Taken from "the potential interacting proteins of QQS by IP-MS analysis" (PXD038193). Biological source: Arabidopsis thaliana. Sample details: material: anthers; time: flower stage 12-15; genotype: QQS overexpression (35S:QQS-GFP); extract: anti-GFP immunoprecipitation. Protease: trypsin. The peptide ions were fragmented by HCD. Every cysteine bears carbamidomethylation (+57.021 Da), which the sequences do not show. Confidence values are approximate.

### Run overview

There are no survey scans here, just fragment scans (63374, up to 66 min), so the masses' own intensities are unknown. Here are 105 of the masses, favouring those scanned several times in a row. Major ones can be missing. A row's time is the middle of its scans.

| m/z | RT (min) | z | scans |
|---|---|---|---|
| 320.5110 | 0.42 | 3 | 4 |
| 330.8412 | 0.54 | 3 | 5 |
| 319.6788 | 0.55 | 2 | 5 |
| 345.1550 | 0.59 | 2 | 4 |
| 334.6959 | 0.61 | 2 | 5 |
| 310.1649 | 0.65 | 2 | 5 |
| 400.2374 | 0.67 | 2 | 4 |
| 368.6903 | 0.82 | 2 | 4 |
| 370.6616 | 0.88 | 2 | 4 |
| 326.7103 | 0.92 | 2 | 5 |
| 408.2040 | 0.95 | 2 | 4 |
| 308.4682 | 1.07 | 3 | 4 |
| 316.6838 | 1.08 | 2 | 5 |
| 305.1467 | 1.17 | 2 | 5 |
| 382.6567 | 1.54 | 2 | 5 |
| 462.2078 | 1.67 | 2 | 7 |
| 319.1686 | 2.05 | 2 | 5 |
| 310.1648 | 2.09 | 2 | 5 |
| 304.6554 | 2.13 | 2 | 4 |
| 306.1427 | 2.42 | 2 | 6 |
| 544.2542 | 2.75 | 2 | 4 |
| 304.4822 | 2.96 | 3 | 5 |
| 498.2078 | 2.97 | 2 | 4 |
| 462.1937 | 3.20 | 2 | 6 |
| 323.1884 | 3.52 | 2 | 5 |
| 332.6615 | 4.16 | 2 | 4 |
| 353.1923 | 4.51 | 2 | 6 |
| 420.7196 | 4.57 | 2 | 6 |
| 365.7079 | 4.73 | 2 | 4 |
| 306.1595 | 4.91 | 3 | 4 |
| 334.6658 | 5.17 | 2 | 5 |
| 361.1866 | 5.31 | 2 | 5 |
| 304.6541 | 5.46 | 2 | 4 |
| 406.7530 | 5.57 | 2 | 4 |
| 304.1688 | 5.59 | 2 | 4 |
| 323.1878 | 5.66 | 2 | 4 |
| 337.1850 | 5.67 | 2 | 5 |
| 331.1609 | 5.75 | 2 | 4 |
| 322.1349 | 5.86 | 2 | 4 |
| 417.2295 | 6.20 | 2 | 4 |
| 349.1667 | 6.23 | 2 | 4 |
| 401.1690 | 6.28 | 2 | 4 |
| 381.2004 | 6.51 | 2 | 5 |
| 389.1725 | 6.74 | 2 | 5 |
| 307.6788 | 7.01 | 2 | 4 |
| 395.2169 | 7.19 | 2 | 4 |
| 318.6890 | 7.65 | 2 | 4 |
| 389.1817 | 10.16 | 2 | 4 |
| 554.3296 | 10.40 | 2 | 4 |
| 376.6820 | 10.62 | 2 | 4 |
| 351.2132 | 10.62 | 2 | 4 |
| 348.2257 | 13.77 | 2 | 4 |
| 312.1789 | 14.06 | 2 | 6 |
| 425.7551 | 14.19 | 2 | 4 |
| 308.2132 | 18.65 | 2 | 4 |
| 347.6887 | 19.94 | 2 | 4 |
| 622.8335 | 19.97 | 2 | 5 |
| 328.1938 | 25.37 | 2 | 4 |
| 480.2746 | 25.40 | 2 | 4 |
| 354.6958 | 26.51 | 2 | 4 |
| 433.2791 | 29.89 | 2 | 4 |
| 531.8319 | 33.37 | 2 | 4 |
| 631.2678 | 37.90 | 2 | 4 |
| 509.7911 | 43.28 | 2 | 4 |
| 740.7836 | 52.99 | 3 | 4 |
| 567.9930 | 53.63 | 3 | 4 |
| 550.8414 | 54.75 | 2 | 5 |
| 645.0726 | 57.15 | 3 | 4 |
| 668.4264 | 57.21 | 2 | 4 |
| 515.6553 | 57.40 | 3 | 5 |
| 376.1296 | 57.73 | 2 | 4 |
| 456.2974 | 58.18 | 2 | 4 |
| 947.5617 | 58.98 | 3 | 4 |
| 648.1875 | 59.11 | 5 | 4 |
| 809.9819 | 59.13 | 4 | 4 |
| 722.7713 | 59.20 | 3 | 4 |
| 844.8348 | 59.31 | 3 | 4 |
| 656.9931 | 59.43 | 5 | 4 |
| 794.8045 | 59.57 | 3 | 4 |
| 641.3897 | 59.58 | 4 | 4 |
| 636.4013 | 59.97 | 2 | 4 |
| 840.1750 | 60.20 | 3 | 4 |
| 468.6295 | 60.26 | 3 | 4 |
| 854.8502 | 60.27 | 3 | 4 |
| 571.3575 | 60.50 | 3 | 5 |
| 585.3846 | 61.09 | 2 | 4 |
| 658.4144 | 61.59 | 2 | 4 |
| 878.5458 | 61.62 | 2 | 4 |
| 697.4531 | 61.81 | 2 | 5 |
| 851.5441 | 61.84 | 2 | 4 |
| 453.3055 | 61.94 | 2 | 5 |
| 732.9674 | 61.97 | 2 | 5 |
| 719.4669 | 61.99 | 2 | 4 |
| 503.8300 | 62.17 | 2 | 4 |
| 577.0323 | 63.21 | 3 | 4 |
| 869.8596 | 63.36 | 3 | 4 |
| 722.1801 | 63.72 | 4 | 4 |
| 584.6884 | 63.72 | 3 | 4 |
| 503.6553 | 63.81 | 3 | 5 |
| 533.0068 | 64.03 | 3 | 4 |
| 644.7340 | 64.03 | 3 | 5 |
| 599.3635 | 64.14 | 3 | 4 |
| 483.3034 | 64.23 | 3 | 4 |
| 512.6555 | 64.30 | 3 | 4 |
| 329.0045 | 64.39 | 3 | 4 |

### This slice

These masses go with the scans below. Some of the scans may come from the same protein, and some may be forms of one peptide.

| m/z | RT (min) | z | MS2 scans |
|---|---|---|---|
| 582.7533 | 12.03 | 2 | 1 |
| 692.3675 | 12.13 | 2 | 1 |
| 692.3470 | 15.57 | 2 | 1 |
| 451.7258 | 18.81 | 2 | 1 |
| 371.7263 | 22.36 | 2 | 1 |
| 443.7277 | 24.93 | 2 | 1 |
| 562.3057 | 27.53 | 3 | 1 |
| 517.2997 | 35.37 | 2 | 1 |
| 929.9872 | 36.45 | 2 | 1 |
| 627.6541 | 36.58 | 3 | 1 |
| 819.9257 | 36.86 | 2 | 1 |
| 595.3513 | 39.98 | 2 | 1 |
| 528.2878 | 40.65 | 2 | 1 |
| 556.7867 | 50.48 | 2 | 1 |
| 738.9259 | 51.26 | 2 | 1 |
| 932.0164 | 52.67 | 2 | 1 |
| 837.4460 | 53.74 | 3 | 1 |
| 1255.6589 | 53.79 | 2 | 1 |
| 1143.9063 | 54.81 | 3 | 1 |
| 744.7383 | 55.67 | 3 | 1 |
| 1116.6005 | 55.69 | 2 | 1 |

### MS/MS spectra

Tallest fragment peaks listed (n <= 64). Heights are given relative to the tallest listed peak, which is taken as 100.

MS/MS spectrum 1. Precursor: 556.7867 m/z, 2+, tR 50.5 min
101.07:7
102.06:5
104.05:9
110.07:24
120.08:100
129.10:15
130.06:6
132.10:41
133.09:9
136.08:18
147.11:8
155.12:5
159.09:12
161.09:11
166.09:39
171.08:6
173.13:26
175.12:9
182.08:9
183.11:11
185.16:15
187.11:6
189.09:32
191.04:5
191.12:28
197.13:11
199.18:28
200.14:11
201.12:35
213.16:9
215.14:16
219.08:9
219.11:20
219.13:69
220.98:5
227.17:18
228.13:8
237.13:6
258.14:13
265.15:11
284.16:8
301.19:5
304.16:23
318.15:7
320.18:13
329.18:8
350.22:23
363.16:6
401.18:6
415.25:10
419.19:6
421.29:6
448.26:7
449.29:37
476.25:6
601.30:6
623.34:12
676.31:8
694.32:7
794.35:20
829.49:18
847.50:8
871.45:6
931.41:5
Call: FASGISMVTSL (secure)
Source protein: Large ribosomal subunit protein uL10y (RPP0B, Q42112) (or a close relative)
Marked peaks: 132.10 (y1); 219.13 (y2); 320.18 (y3); 219.11 (b2); 363.16 (b4); 476.25 (b5); 694.32 (b7); 201.12 (y2-H2O); 676.31 (b7-H2O); 191.12 (a2); 258.14 (internal SGI); 318.15 (internal SMV); 419.19 (internal SMVT); 104.05 (Imm-M); 120.08 (Imm-F)

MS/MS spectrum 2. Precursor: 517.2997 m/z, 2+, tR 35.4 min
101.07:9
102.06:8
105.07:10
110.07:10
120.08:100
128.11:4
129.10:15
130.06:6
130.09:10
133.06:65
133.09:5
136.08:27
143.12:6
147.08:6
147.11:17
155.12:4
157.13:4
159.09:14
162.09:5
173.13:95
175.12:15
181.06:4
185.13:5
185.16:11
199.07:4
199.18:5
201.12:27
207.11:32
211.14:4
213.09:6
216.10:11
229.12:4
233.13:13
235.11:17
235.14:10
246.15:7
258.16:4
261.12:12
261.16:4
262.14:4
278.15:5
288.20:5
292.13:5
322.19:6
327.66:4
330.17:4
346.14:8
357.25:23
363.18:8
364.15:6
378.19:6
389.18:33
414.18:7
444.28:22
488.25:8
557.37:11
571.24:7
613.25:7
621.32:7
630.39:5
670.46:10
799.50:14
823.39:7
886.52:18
Call: FSELISPIK (secure)
Source protein: Glycerol-3-phosphate 2-O-acyltransferase 6 (GPAT6, O80437)
Marked peaks: 147.11 (y1); 357.25 (y3); 444.28 (y4); 557.37 (y5); 670.46 (y6); 799.50 (y7); 886.52 (y8); 235.11 (b2); 364.15 (b3); 129.10 (y1-H2O); 130.09 (y1-NH3); 346.14 (b3-H2O); 207.11 (a2); 330.17 (internal SEL); 102.06 (Imm-E); 120.08 (Imm-F)

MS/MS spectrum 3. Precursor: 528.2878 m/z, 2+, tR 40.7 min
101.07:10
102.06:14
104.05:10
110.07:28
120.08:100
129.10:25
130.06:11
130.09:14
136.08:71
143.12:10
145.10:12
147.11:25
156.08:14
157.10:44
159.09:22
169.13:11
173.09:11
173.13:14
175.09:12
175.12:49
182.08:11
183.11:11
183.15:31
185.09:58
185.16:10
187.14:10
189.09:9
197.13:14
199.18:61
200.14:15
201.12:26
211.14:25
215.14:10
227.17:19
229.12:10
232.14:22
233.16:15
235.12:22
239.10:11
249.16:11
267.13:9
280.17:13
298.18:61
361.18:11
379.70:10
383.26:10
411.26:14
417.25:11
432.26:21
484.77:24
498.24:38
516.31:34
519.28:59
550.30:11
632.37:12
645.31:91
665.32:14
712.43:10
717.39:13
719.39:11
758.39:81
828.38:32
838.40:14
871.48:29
Call: SPIIFHEGR (secure)
Source protein: Glycerol-3-phosphate 2-O-acyltransferase 6 (GPAT6, O80437)
Marked peaks: 175.12 (y1); 232.14 (y2); 361.18 (y3); 498.24 (y4); 645.31 (y5); 758.39 (y6); 379.70 (y6^2); 871.48 (y7); 484.77 (y8^2); 185.09 (b2); 298.18 (b3); 411.26 (b4); 280.17 (b3-H2O); 157.10 (a2); 383.26 (a4); 519.28 (precursor-H2O^2); 183.15 (internal PI-CO); 199.18 (internal II-CO); 211.14 (internal PI); 227.17 (internal II); 102.06 (Imm-E); 110.07 (Imm-H); 120.08 (Imm-F)

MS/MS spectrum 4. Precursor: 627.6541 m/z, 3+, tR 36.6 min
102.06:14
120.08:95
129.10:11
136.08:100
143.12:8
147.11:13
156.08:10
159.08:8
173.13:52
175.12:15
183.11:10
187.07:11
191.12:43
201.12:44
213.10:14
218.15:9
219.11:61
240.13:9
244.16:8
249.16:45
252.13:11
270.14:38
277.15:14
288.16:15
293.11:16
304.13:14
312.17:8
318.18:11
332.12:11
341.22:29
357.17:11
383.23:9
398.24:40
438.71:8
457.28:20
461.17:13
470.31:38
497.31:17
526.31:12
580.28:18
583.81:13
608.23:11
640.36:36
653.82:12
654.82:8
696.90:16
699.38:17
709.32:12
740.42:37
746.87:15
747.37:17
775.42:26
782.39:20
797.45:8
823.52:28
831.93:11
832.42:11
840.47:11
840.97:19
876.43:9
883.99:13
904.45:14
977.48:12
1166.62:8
Call: FAVASVAAVSADAGGGAPAAAK with a sodium ion in place of a proton (+21.982 Da) (unlocalised) (uncertain)
Source protein: Large ribosomal subunit protein uL10y (RPP0B, Q42112), if the peptide is right
Marked peaks: 147.11 (y1); 218.15 (y2); 457.28 (y5); 699.38 (y9); 653.82 (y16^2); 746.87 (y18^2); 782.39 (y19^2); 219.11 (b2); 318.18 (b3); 129.10 (y1-H2O); 201.12 (y2-NH3); 191.12 (a2); 240.13 (internal APA); 341.22 (internal VAAV); 120.08 (Imm-F); 747.37 (y18^2+i)

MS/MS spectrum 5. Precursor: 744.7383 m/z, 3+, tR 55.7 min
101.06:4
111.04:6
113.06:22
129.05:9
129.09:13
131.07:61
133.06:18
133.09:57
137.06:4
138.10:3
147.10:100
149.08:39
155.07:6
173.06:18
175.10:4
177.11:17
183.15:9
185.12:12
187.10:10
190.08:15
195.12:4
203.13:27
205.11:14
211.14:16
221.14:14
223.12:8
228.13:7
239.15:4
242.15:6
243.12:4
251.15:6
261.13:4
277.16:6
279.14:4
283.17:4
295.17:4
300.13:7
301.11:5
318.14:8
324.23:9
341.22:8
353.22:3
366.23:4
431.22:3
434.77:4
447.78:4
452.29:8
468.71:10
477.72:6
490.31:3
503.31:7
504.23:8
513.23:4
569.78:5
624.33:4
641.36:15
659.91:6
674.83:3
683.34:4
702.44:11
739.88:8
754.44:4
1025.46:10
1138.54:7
Call: IHSENTGNTAILNLLPLLQGN (secure)
Source protein: Large ribosomal subunit protein uL10y (RPP0B, Q42112)
Marked peaks: 133.06 (y1); 190.08 (y2); 318.14 (y3); 431.22 (y4); 641.36 (y6); 754.44 (y7); 251.15 (b2); 477.72 (b9^2); 1025.46 (b10); 513.23 (b10^2); 1138.54 (b11); 569.78 (b11^2); 683.34 (b13^2); 739.88 (b14^2); 173.06 (y2-NH3); 300.13 (y3-H2O); 301.11 (y3-NH3); 624.33 (y6-NH3); 468.71 (b9-H2O^2); 504.23 (b10-H2O^2); 674.83 (b13-NH3^2); 324.23 (internal LLP); 341.22 (internal ILN); 452.29 (internal PLLQ)

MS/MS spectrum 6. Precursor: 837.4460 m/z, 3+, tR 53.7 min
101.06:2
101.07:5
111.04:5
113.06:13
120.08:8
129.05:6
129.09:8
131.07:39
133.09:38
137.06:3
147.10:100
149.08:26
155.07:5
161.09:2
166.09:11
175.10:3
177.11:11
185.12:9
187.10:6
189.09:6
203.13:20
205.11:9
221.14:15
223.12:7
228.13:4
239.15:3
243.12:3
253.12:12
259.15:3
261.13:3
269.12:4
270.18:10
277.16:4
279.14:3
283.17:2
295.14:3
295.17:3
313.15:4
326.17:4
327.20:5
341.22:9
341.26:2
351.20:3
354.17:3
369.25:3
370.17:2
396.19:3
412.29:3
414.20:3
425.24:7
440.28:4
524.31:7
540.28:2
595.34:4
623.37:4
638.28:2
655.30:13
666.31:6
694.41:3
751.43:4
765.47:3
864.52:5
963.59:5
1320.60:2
Call: VGLVAPIDVVVQPGNTGLDPSQTSF (probable)
Source protein: Large ribosomal subunit protein uL10y (RPP0B, Q42112) (or a close relative)
Marked peaks: 166.09 (y1); 253.12 (y2); 354.17 (y3); 666.31 (y6); 1320.60 (y13); 270.18 (b3); 369.25 (b4); 440.28 (b5); 864.52 (b9); 963.59 (b10); 341.26 (a4); 412.29 (a5); 101.07 (Imm-Q); 120.08 (Imm-F)

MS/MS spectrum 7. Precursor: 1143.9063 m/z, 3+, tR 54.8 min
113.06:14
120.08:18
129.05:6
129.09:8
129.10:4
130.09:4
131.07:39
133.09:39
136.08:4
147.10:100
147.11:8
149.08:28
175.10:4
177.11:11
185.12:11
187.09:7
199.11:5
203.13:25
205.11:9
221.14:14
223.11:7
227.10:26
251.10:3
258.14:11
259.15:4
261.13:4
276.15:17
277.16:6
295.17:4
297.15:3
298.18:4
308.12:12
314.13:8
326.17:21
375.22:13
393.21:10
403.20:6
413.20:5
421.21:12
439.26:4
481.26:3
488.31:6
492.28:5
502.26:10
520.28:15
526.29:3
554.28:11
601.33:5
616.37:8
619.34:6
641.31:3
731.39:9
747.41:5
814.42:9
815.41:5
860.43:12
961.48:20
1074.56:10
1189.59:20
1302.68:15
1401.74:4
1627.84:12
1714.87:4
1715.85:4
Call: SYGLVVQSVYDNGSVFSPEVLDLTEDQLVEK (secure)
Source protein: Large ribosomal subunit protein uL10y (RPP0B, Q42112) (or a close relative)
Marked peaks: 147.11 (y1); 276.15 (y2); 375.22 (y3); 488.31 (y4); 616.37 (y5); 731.39 (y6); 860.43 (y7); 961.48 (y8); 1074.56 (y9); 1189.59 (y10); 1302.68 (y11); 1401.74 (y12); 1627.84 (y14); 814.42 (y14^2); 1714.87 (y15); 251.10 (b2); 308.12 (b3); 421.21 (b4); 520.28 (b5); 619.34 (b6); 747.41 (b7); 129.10 (y1-H2O); 130.09 (y1-NH3); 258.14 (y2-H2O); 403.20 (b4-H2O); 502.26 (b5-H2O); 601.33 (b6-H2O); 393.21 (a4); 492.28 (a5); 314.13 (internal SPE); 326.17 (internal PEV); 413.20 (internal SPEV); 554.28 (internal PEVLD); 120.08 (Imm-F); 136.08 (Imm-Y)

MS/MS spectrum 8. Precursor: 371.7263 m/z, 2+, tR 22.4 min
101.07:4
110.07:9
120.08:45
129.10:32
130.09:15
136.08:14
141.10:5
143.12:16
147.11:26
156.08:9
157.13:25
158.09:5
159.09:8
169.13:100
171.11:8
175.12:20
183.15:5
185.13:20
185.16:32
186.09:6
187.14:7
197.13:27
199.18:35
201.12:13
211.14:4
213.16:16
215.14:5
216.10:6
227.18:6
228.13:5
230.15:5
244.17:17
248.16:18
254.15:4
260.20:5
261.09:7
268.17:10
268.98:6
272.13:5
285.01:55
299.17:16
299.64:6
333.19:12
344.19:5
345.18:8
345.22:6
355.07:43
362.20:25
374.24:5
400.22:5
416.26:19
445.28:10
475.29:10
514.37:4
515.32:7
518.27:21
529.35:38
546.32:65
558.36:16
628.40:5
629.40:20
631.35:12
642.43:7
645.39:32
Call: PVAINTK (secure)
Source protein: Glycerol-3-phosphate 2-O-acyltransferase 6 (GPAT6, O80437)
Marked peaks: 147.11 (y1); 248.16 (y2); 362.20 (y3); 475.29 (y4); 546.32 (y5); 645.39 (y6); 197.13 (b2); 268.17 (b3); 129.10 (y1-H2O); 130.09 (y1-NH3); 230.15 (y2-H2O); 344.19 (y3-H2O); 345.18 (y3-NH3); 169.13 (a2); 299.17 (internal AIN); 400.22 (internal AINT)

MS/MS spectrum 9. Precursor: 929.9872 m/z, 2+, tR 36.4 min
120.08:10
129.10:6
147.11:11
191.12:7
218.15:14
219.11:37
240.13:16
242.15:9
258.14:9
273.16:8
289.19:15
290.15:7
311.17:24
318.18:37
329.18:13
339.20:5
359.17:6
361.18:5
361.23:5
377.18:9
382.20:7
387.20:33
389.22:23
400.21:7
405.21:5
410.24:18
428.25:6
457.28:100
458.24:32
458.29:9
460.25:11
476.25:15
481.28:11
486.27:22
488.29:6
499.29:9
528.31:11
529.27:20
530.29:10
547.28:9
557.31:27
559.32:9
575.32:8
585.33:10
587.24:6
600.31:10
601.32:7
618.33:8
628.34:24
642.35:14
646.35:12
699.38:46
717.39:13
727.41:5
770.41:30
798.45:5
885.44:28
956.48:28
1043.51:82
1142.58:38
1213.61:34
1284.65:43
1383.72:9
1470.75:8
Call: FAVASVAAVSADAGGGAPAAAK (secure)
Source protein: Large ribosomal subunit protein uL10y (RPP0B, Q42112)
Marked peaks: 147.11 (y1); 218.15 (y2); 289.19 (y3); 457.28 (y5); 528.31 (y6); 585.33 (y7); 642.35 (y8); 699.38 (y9); 770.41 (y10); 885.44 (y11); 956.48 (y12); 1043.51 (y13); 1142.58 (y14); 1213.61 (y15); 1284.65 (y16); 1383.72 (y17); 1470.75 (y18); 219.11 (b2); 318.18 (b3); 389.22 (b4); 476.25 (b5); 575.32 (b6); 646.35 (b7); 717.39 (b8); 129.10 (y1-H2O); 458.24 (b5-H2O); 557.31 (b6-H2O); 628.34 (b7-H2O); 798.45 (b9-H2O); 191.12 (a2); 240.13 (internal APA); 242.15 (internal AVA); 258.14 (internal VAS); 311.17 (internal APAA); 329.18 (internal AVAS); 120.08 (Imm-F)

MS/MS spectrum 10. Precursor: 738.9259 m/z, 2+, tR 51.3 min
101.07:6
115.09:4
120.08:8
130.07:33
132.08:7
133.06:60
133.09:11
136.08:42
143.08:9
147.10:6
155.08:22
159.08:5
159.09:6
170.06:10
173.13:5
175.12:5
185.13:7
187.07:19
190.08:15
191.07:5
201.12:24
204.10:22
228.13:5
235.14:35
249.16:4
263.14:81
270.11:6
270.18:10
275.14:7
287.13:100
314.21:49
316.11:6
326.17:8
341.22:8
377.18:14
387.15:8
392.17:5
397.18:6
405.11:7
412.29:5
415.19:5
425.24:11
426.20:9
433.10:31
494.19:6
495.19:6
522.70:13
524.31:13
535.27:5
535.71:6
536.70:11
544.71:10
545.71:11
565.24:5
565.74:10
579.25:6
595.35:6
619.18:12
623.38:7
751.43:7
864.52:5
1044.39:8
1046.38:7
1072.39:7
Call: VGLVAPIDVVVQPGN (probable)
Source protein: Large ribosomal subunit protein uL10y (RPP0B, Q42112) (or a close relative)
Marked peaks: 133.06 (y1); 190.08 (y2); 287.13 (y3); 415.19 (y4); 270.18 (b3); 864.52 (b9); 270.11 (y3-NH3); 326.17 (internal PID); 341.22 (internal GLVA); 425.24 (internal PIDV); 524.31 (internal PIDVV); 623.38 (internal PIDVVV); 101.07 (Imm-Q)

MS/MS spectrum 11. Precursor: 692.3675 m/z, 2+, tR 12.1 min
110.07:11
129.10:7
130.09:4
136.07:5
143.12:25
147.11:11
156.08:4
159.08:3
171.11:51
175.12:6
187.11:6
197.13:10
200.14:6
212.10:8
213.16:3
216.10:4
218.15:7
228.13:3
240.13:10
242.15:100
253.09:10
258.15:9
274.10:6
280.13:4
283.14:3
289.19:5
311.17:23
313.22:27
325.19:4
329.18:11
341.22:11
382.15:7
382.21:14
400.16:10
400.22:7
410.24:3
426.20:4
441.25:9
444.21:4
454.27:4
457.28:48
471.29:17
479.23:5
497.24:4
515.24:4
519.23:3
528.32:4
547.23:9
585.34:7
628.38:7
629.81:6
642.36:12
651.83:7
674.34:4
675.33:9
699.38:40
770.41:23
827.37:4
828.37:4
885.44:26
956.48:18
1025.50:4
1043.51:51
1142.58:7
Against scan 9, this peptide measures about 475.24 Da lighter. Recurring here: that scan's y7, y8, y9, y10, y11, y12, y13 and y14. Moved by the same mass: scan 9's b7 to 171.11 (b2 here), b8 to 242.15 (b3 here).
Call: VAAVSADAGGGAPAAAK (secure)
Source protein: Large ribosomal subunit protein uL10y (RPP0B, Q42112)
Marked peaks: 147.11 (y1); 218.15 (y2); 289.19 (y3); 457.28 (y5); 528.32 (y6); 585.34 (y7); 642.36 (y8); 699.38 (y9); 770.41 (y10); 885.44 (y11); 956.48 (y12); 1043.51 (y13); 1142.58 (y14); 171.11 (b2); 242.15 (b3); 341.22 (b4); 129.10 (y1-H2O); 130.09 (y1-NH3); 200.14 (y2-H2O); 1025.50 (y13-H2O); 410.24 (b5-H2O); 143.12 (a2); 313.22 (a4); 159.08 (internal SA); 187.11 (internal VS); 240.13 (internal APA); 258.15 (internal AVS); 274.10 (internal SAD); 283.14 (internal GGAP); 311.17 (internal APAA); 329.18 (internal AAVS)

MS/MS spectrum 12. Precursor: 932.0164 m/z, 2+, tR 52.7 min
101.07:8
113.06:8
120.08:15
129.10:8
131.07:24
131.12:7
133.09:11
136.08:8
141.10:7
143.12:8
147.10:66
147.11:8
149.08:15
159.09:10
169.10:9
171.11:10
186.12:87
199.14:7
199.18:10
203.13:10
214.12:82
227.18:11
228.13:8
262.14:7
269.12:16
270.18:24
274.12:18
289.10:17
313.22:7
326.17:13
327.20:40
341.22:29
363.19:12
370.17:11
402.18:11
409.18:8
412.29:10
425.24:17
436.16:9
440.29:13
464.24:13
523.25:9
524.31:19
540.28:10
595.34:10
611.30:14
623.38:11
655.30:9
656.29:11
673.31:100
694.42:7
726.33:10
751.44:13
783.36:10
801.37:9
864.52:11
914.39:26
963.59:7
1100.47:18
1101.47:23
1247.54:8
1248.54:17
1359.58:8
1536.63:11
Against scan 10, the neutral mass is about 386.18 Da heavier. Recurring here: scan 10's b3 and b9. Shifted by that mass: scan 10's y3 to 673.31 (y7 here), y4 to 801.37 (y8 here).
Call: VGLVAPIDVVVQPGNTGLD (probable)
Source protein: Large ribosomal subunit protein uL10y (RPP0B, Q42112) (or a close relative)
Marked peaks: 673.31 (y7); 801.37 (y8); 270.18 (b3); 440.29 (b5); 864.52 (b9); 963.59 (b10); 655.30 (y7-H2O); 656.29 (y7-NH3); 783.36 (y8-H2O); 129.10 (a2); 412.29 (a5); 101.07 (Imm-Q)

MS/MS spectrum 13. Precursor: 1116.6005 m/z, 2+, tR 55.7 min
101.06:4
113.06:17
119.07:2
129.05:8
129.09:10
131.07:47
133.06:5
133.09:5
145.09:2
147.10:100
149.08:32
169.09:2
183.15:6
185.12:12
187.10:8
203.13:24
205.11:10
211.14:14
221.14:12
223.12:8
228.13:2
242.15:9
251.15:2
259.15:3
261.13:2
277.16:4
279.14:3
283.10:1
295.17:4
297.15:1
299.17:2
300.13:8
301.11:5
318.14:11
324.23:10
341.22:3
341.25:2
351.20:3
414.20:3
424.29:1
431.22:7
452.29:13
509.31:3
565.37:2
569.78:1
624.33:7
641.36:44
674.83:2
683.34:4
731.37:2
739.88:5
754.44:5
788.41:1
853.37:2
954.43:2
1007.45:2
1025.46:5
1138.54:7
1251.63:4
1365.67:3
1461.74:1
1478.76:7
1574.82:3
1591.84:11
Same neutral mass as scan 5, in a different charge state and at about the same time. Recurring here: that scan's b11^2, b13^2, b14^2, y1, y3, y4, y6 and y7.
Call: IHSENTGNTAILNLLPLLQGN (secure)
Source protein: Large ribosomal subunit protein uL10y (RPP0B, Q42112)
Marked peaks: 133.06 (y1); 318.14 (y3); 431.22 (y4); 641.36 (y6); 754.44 (y7); 251.15 (b2); 853.37 (b8); 954.43 (b9); 1025.46 (b10); 1138.54 (b11); 569.78 (b11^2); 1251.63 (b12); 1365.67 (b13); 683.34 (b13^2); 1478.76 (b14); 739.88 (b14^2); 1591.84 (b15); 300.13 (y3-H2O); 301.11 (y3-NH3); 414.20 (y4-NH3); 624.33 (y6-NH3); 1007.45 (b10-H2O); 674.83 (b13-NH3^2); 1461.74 (b14-NH3); 731.37 (b14-NH3^2); 1574.82 (b15-NH3); 299.17 (internal LQG); 324.23 (internal LLP); 341.22 (internal ILN); 452.29 (internal PLLQ); 509.31 (internal PLLQG)

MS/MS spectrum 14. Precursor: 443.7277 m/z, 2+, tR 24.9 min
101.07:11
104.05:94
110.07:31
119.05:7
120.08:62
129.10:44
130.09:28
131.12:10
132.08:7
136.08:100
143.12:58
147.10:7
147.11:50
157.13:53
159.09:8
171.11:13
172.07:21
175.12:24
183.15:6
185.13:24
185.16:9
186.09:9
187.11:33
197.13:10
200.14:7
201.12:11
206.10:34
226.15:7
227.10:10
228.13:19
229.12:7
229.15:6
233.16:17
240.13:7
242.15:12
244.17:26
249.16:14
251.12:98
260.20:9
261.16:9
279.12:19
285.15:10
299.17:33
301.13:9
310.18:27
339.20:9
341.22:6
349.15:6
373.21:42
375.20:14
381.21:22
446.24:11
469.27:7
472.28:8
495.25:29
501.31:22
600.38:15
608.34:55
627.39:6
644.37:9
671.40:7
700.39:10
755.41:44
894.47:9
Call: MFINAYK (favoured); or MFLNAYK (outside chance)
Source protein: Large ribosomal subunit protein uL10y (RPP0B, Q42112) (or a close relative)
Marked peaks (first sequence): 147.11 (y1); 310.18 (y2); 381.21 (y3); 495.25 (y4); 608.34 (y5); 755.41 (y6); 279.12 (b2); 129.10 (y1-H2O); 130.09 (y1-NH3); 251.12 (a2); 186.09 (internal NA); 200.14 (internal IN-CO); 228.13 (internal IN); 233.16 (internal FI-CO); 261.16 (internal FI); 299.17 (internal INA); 349.15 (internal NAY); 375.20 (internal FIN); 446.24 (internal FINA); 104.05 (Imm-M); 120.08 (Imm-F); 136.08 (Imm-Y)

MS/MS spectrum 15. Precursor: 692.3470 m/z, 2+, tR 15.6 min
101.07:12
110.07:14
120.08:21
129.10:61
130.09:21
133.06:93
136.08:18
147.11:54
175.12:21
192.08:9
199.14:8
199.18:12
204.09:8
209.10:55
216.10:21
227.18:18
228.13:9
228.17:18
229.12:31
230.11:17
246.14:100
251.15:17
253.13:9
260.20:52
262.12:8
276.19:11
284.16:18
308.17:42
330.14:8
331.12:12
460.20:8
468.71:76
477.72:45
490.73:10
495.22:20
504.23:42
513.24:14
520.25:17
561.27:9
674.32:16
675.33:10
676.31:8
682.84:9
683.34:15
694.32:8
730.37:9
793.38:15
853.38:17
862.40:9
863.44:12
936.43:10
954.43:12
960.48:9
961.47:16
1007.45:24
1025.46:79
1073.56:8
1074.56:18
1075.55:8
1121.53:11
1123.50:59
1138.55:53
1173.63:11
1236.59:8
Against scan 13, the neutral mass is about 848.51 Da lighter. Recurring here: that scan's b2, b8, b9, b10, b11 and y1.
Call: IHSENTGNTAILN (secure)
Source protein: Large ribosomal subunit protein uL10y (RPP0B, Q42112)
Marked peaks: 133.06 (y1); 246.14 (y2); 251.15 (b2); 853.38 (b8); 954.43 (b9); 477.72 (b9^2); 1025.46 (b10); 513.24 (b10^2); 1138.55 (b11); 228.13 (y2-H2O); 229.12 (y2-NH3); 468.71 (b9-H2O^2); 1007.45 (b10-H2O); 504.23 (b10-H2O^2); 683.34 (precursor-H2O^2); 199.18 (internal IL-CO); 216.10 (internal NT); 227.18 (internal IL); 331.12 (internal SEN); 110.07 (Imm-H)

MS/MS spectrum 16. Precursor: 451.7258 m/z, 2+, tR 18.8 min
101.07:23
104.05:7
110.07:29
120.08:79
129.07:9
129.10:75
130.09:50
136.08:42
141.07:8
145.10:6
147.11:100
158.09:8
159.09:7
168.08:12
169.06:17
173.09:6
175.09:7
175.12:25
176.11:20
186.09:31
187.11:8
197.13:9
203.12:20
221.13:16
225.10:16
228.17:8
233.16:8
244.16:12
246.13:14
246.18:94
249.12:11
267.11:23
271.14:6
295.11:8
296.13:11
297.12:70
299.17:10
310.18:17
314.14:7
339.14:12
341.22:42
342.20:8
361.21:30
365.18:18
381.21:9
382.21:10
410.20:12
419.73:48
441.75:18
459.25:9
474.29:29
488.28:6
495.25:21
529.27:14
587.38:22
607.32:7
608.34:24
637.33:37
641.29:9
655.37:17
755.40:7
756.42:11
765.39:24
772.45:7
Call: M[Oxidation]FINAYK (favoured); or M[Oxidation]FLNAYK (outside chance)
Source protein: Large ribosomal subunit protein uL10y (RPP0B, Q42112) (or a close relative)
Marked peaks (first sequence): 147.11 (y1); 310.18 (y2); 381.21 (y3); 495.25 (y4); 608.34 (y5); 755.40 (y6); 295.11 (b2); 129.10 (y1-H2O); 130.09 (y1-NH3); 529.27 (b5-CH4SO); 267.11 (a2); 419.73 (precursor-CH4SO^2); 299.17 (internal INA); 104.05 (Imm-M); 120.08 (Imm-F); 136.08 (Imm-Y)

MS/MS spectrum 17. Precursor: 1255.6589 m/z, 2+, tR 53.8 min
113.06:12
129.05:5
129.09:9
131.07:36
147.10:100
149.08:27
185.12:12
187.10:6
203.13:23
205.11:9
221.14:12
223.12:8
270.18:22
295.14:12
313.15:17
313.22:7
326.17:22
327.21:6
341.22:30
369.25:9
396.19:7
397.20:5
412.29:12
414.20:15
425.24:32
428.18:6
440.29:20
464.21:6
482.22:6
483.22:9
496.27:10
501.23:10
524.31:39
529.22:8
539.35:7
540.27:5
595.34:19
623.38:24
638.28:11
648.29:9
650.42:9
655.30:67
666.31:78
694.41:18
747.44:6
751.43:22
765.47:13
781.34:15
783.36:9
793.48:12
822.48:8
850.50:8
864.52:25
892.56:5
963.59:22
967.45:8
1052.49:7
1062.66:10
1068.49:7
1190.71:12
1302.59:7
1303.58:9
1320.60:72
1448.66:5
The same neutral mass as scan 6, in a different charge state and at about the same time. Shared peaks include that scan's b3, b4, b5, b9, b10, y6 and y13.
Call: VGLVAPIDVVVQPGNTGLDPSQTSF (secure)
Source protein: Large ribosomal subunit protein uL10y (RPP0B, Q42112) (or a close relative)
Marked peaks: 482.22 (y4); 666.31 (y6); 781.34 (y7); 1052.49 (y10); 1320.60 (y13); 1448.66 (y14); 270.18 (b3); 369.25 (b4); 440.29 (b5); 650.42 (b7); 864.52 (b9); 963.59 (b10); 1062.66 (b11); 1190.71 (b12); 464.21 (y4-H2O); 1302.59 (y13-H2O); 1303.58 (y13-NH3); 747.44 (b8-H2O); 412.29 (a5); 295.14 (internal PSQ-H2O); 313.15 (internal PSQ); 326.17 (internal PID); 341.22 (internal GLVA); 414.20 (internal PSQT); 425.24 (internal PIDV); 428.18 (internal DPSQ); 501.23 (internal PSQTS); 524.31 (internal PIDVV); 540.27 (internal PGNTGL); 623.38 (internal PIDVVV)

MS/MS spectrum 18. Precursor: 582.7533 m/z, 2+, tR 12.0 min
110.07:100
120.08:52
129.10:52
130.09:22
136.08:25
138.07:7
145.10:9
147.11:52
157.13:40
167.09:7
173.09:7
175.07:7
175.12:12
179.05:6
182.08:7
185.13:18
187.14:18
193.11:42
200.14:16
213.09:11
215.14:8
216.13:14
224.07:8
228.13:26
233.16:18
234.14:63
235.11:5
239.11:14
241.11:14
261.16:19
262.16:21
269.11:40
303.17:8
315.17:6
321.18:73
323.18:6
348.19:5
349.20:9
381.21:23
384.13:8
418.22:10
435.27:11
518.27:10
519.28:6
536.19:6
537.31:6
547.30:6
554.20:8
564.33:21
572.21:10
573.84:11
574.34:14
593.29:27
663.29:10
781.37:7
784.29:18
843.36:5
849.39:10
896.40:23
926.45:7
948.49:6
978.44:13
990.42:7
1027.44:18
Call: HMDSTPDFSK (secure)
Source protein: Cyclin-dependent kinase A-1 (CDKA-1, P24100)
Marked peaks: 147.11 (y1); 234.14 (y2); 381.21 (y3); 593.29 (y5); 781.37 (y7); 896.40 (y8); 1027.44 (y9); 269.11 (b2); 384.13 (b3); 572.21 (b5); 784.29 (b7); 129.10 (y1-H2O); 130.09 (y1-NH3); 216.13 (y2-H2O); 554.20 (b5-H2O); 241.11 (a2); 213.09 (internal PD); 235.11 (internal FS); 110.07 (Imm-H); 120.08 (Imm-F)

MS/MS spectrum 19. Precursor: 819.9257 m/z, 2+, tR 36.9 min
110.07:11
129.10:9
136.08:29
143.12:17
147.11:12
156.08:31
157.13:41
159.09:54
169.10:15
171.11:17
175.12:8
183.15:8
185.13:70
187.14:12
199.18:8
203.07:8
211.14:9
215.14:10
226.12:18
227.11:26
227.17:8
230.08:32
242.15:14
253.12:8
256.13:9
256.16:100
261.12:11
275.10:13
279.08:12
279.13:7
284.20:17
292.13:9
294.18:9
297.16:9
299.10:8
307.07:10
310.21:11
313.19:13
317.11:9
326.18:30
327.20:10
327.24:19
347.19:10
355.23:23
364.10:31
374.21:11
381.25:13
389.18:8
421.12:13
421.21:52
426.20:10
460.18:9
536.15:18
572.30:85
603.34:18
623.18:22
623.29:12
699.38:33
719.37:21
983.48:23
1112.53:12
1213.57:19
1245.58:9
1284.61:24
Call: AIAVATEYTFPQAEK (secure)
Source protein: Large ribosomal subunit protein uL10y (RPP0B, Q42112)
Marked peaks: 147.11 (y1); 347.19 (y3); 572.30 (y5); 719.37 (y6); 983.48 (y8); 1112.53 (y9); 1213.57 (y10); 1284.61 (y11); 185.13 (b2); 256.16 (b3); 355.23 (b4); 129.10 (y1-H2O); 157.13 (a2); 327.24 (a4); 242.15 (internal AVA); 284.20 (internal IAV); 297.16 (internal PQA); 426.20 (internal PQAE); 136.08 (Imm-Y)

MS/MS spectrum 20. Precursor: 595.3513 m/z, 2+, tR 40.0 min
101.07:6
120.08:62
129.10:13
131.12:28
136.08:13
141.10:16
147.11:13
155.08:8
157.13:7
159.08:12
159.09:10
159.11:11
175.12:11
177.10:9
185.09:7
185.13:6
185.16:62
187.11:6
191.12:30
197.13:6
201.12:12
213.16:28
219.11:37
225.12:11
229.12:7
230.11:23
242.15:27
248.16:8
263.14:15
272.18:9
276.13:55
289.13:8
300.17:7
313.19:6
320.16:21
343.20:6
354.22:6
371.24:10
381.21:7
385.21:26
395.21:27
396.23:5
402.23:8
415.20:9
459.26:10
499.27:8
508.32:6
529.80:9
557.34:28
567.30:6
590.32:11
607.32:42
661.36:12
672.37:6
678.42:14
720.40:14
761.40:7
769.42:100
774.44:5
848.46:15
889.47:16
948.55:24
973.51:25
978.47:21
Call: LQGNVGLIFTK (favoured)
Source protein: Large ribosomal subunit protein uL10y (RPP0B, Q42112) (or a close relative), if the peptide is right
Marked peaks: 147.11 (y1); 248.16 (y2); 678.42 (y6); 948.55 (y9); 242.15 (b2); 129.10 (y1-H2O); 529.80 (y10-H2O^2); 225.12 (b2-NH3); 101.07 (Imm-Q); 120.08 (Imm-F)

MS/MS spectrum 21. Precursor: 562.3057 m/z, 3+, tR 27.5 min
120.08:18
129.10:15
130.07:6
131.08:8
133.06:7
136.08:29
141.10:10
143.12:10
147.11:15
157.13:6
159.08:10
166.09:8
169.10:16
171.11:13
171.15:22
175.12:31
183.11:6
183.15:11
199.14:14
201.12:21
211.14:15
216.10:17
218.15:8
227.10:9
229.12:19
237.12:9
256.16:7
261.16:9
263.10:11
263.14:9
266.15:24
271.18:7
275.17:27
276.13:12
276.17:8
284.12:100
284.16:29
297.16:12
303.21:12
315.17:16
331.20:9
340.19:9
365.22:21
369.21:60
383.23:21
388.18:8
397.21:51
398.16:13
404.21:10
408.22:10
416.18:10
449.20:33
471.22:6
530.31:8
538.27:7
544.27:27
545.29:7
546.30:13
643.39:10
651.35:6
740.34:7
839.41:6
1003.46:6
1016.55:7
Call: VVAADNVGSTQLQNIR (probable)
Source protein: Large ribosomal subunit protein uL10y (RPP0B, Q42112) (or a close relative)
Marked peaks: 175.12 (y1); 530.31 (y4); 643.39 (y5); 1016.55 (y9); 199.14 (b2); 271.18 (y2-NH3); 651.35 (b7-H2O); 171.15 (a2)

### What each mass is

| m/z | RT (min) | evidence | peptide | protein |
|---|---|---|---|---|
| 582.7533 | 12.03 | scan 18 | HMDSTPDFSK | CDKA-1 |
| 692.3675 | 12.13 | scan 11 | VAAVSADAGGGAPAAAK | RPP0B |
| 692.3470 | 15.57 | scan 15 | IHSENTGNTAILN | RPP0B |
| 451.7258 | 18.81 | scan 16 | M[Oxidation]FINAYK (I or L uncertain) | RPP0B (or a close relative) |
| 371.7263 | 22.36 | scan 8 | PVAINTK | GPAT6 |
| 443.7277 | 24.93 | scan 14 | MFINAYK (I or L uncertain) | RPP0B (or a close relative) |
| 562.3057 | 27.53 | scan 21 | VVAADNVGSTQLQNIR | RPP0B (or a close relative) |
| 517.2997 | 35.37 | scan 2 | FSELISPIK | GPAT6 |
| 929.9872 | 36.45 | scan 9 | FAVASVAAVSADAGGGAPAAAK | RPP0B |
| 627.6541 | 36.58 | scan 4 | FAVASVAAVSADAGGGAPAAAK, carrying a sodium ion in place of a proton (+21.982 Da) at an undetermined site (only a guess) | RPP0B, if the peptide is right |
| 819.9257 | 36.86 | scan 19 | AIAVATEYTFPQAEK | RPP0B |
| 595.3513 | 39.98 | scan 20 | LQGNVGLIFTK (uncertain) | RPP0B (or a close relative), if the peptide is right |
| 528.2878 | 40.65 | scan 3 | SPIIFHEGR | GPAT6 |
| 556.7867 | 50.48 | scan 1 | FASGISMVTSL | RPP0B (or a close relative) |
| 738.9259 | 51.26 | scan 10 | VGLVAPIDVVVQPGN | RPP0B (or a close relative) |
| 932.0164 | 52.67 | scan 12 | VGLVAPIDVVVQPGNTGLD | RPP0B (or a close relative) |
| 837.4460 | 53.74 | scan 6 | VGLVAPIDVVVQPGNTGLDPSQTSF | RPP0B (or a close relative) |
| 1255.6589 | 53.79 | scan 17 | VGLVAPIDVVVQPGNTGLDPSQTSF | RPP0B (or a close relative) |
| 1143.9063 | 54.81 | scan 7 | SYGLVVQSVYDNGSVFSPEVLDLTEDQLVEK | RPP0B (or a close relative) |
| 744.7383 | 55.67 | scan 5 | IHSENTGNTAILNLLPLLQGN | RPP0B |
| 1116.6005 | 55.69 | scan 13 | IHSENTGNTAILNLLPLLQGN | RPP0B |

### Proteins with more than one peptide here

- Scans 1, 5, 6, 7, 9, 10, 11, 12, 13, 14, 15, 16, 17, 19 and 21: 12 peptides of Large ribosomal subunit protein uL10y (RPP0B, Q42112). These scans cover residues 29-44, 67-87, 115-139, 186-227, 242-248, 252-266 and 277-298 of its 320 residues. 7 of the peptides could also come from a close relative. Scans 4 and 20 may belong here too.
- Scans 2, 3 and 8: 3 peptides of Glycerol-3-phosphate 2-O-acyltransferase 6 (GPAT6, O80437). These scans cover residues 232-240, 340-348 and 402-408 of its 501 residues.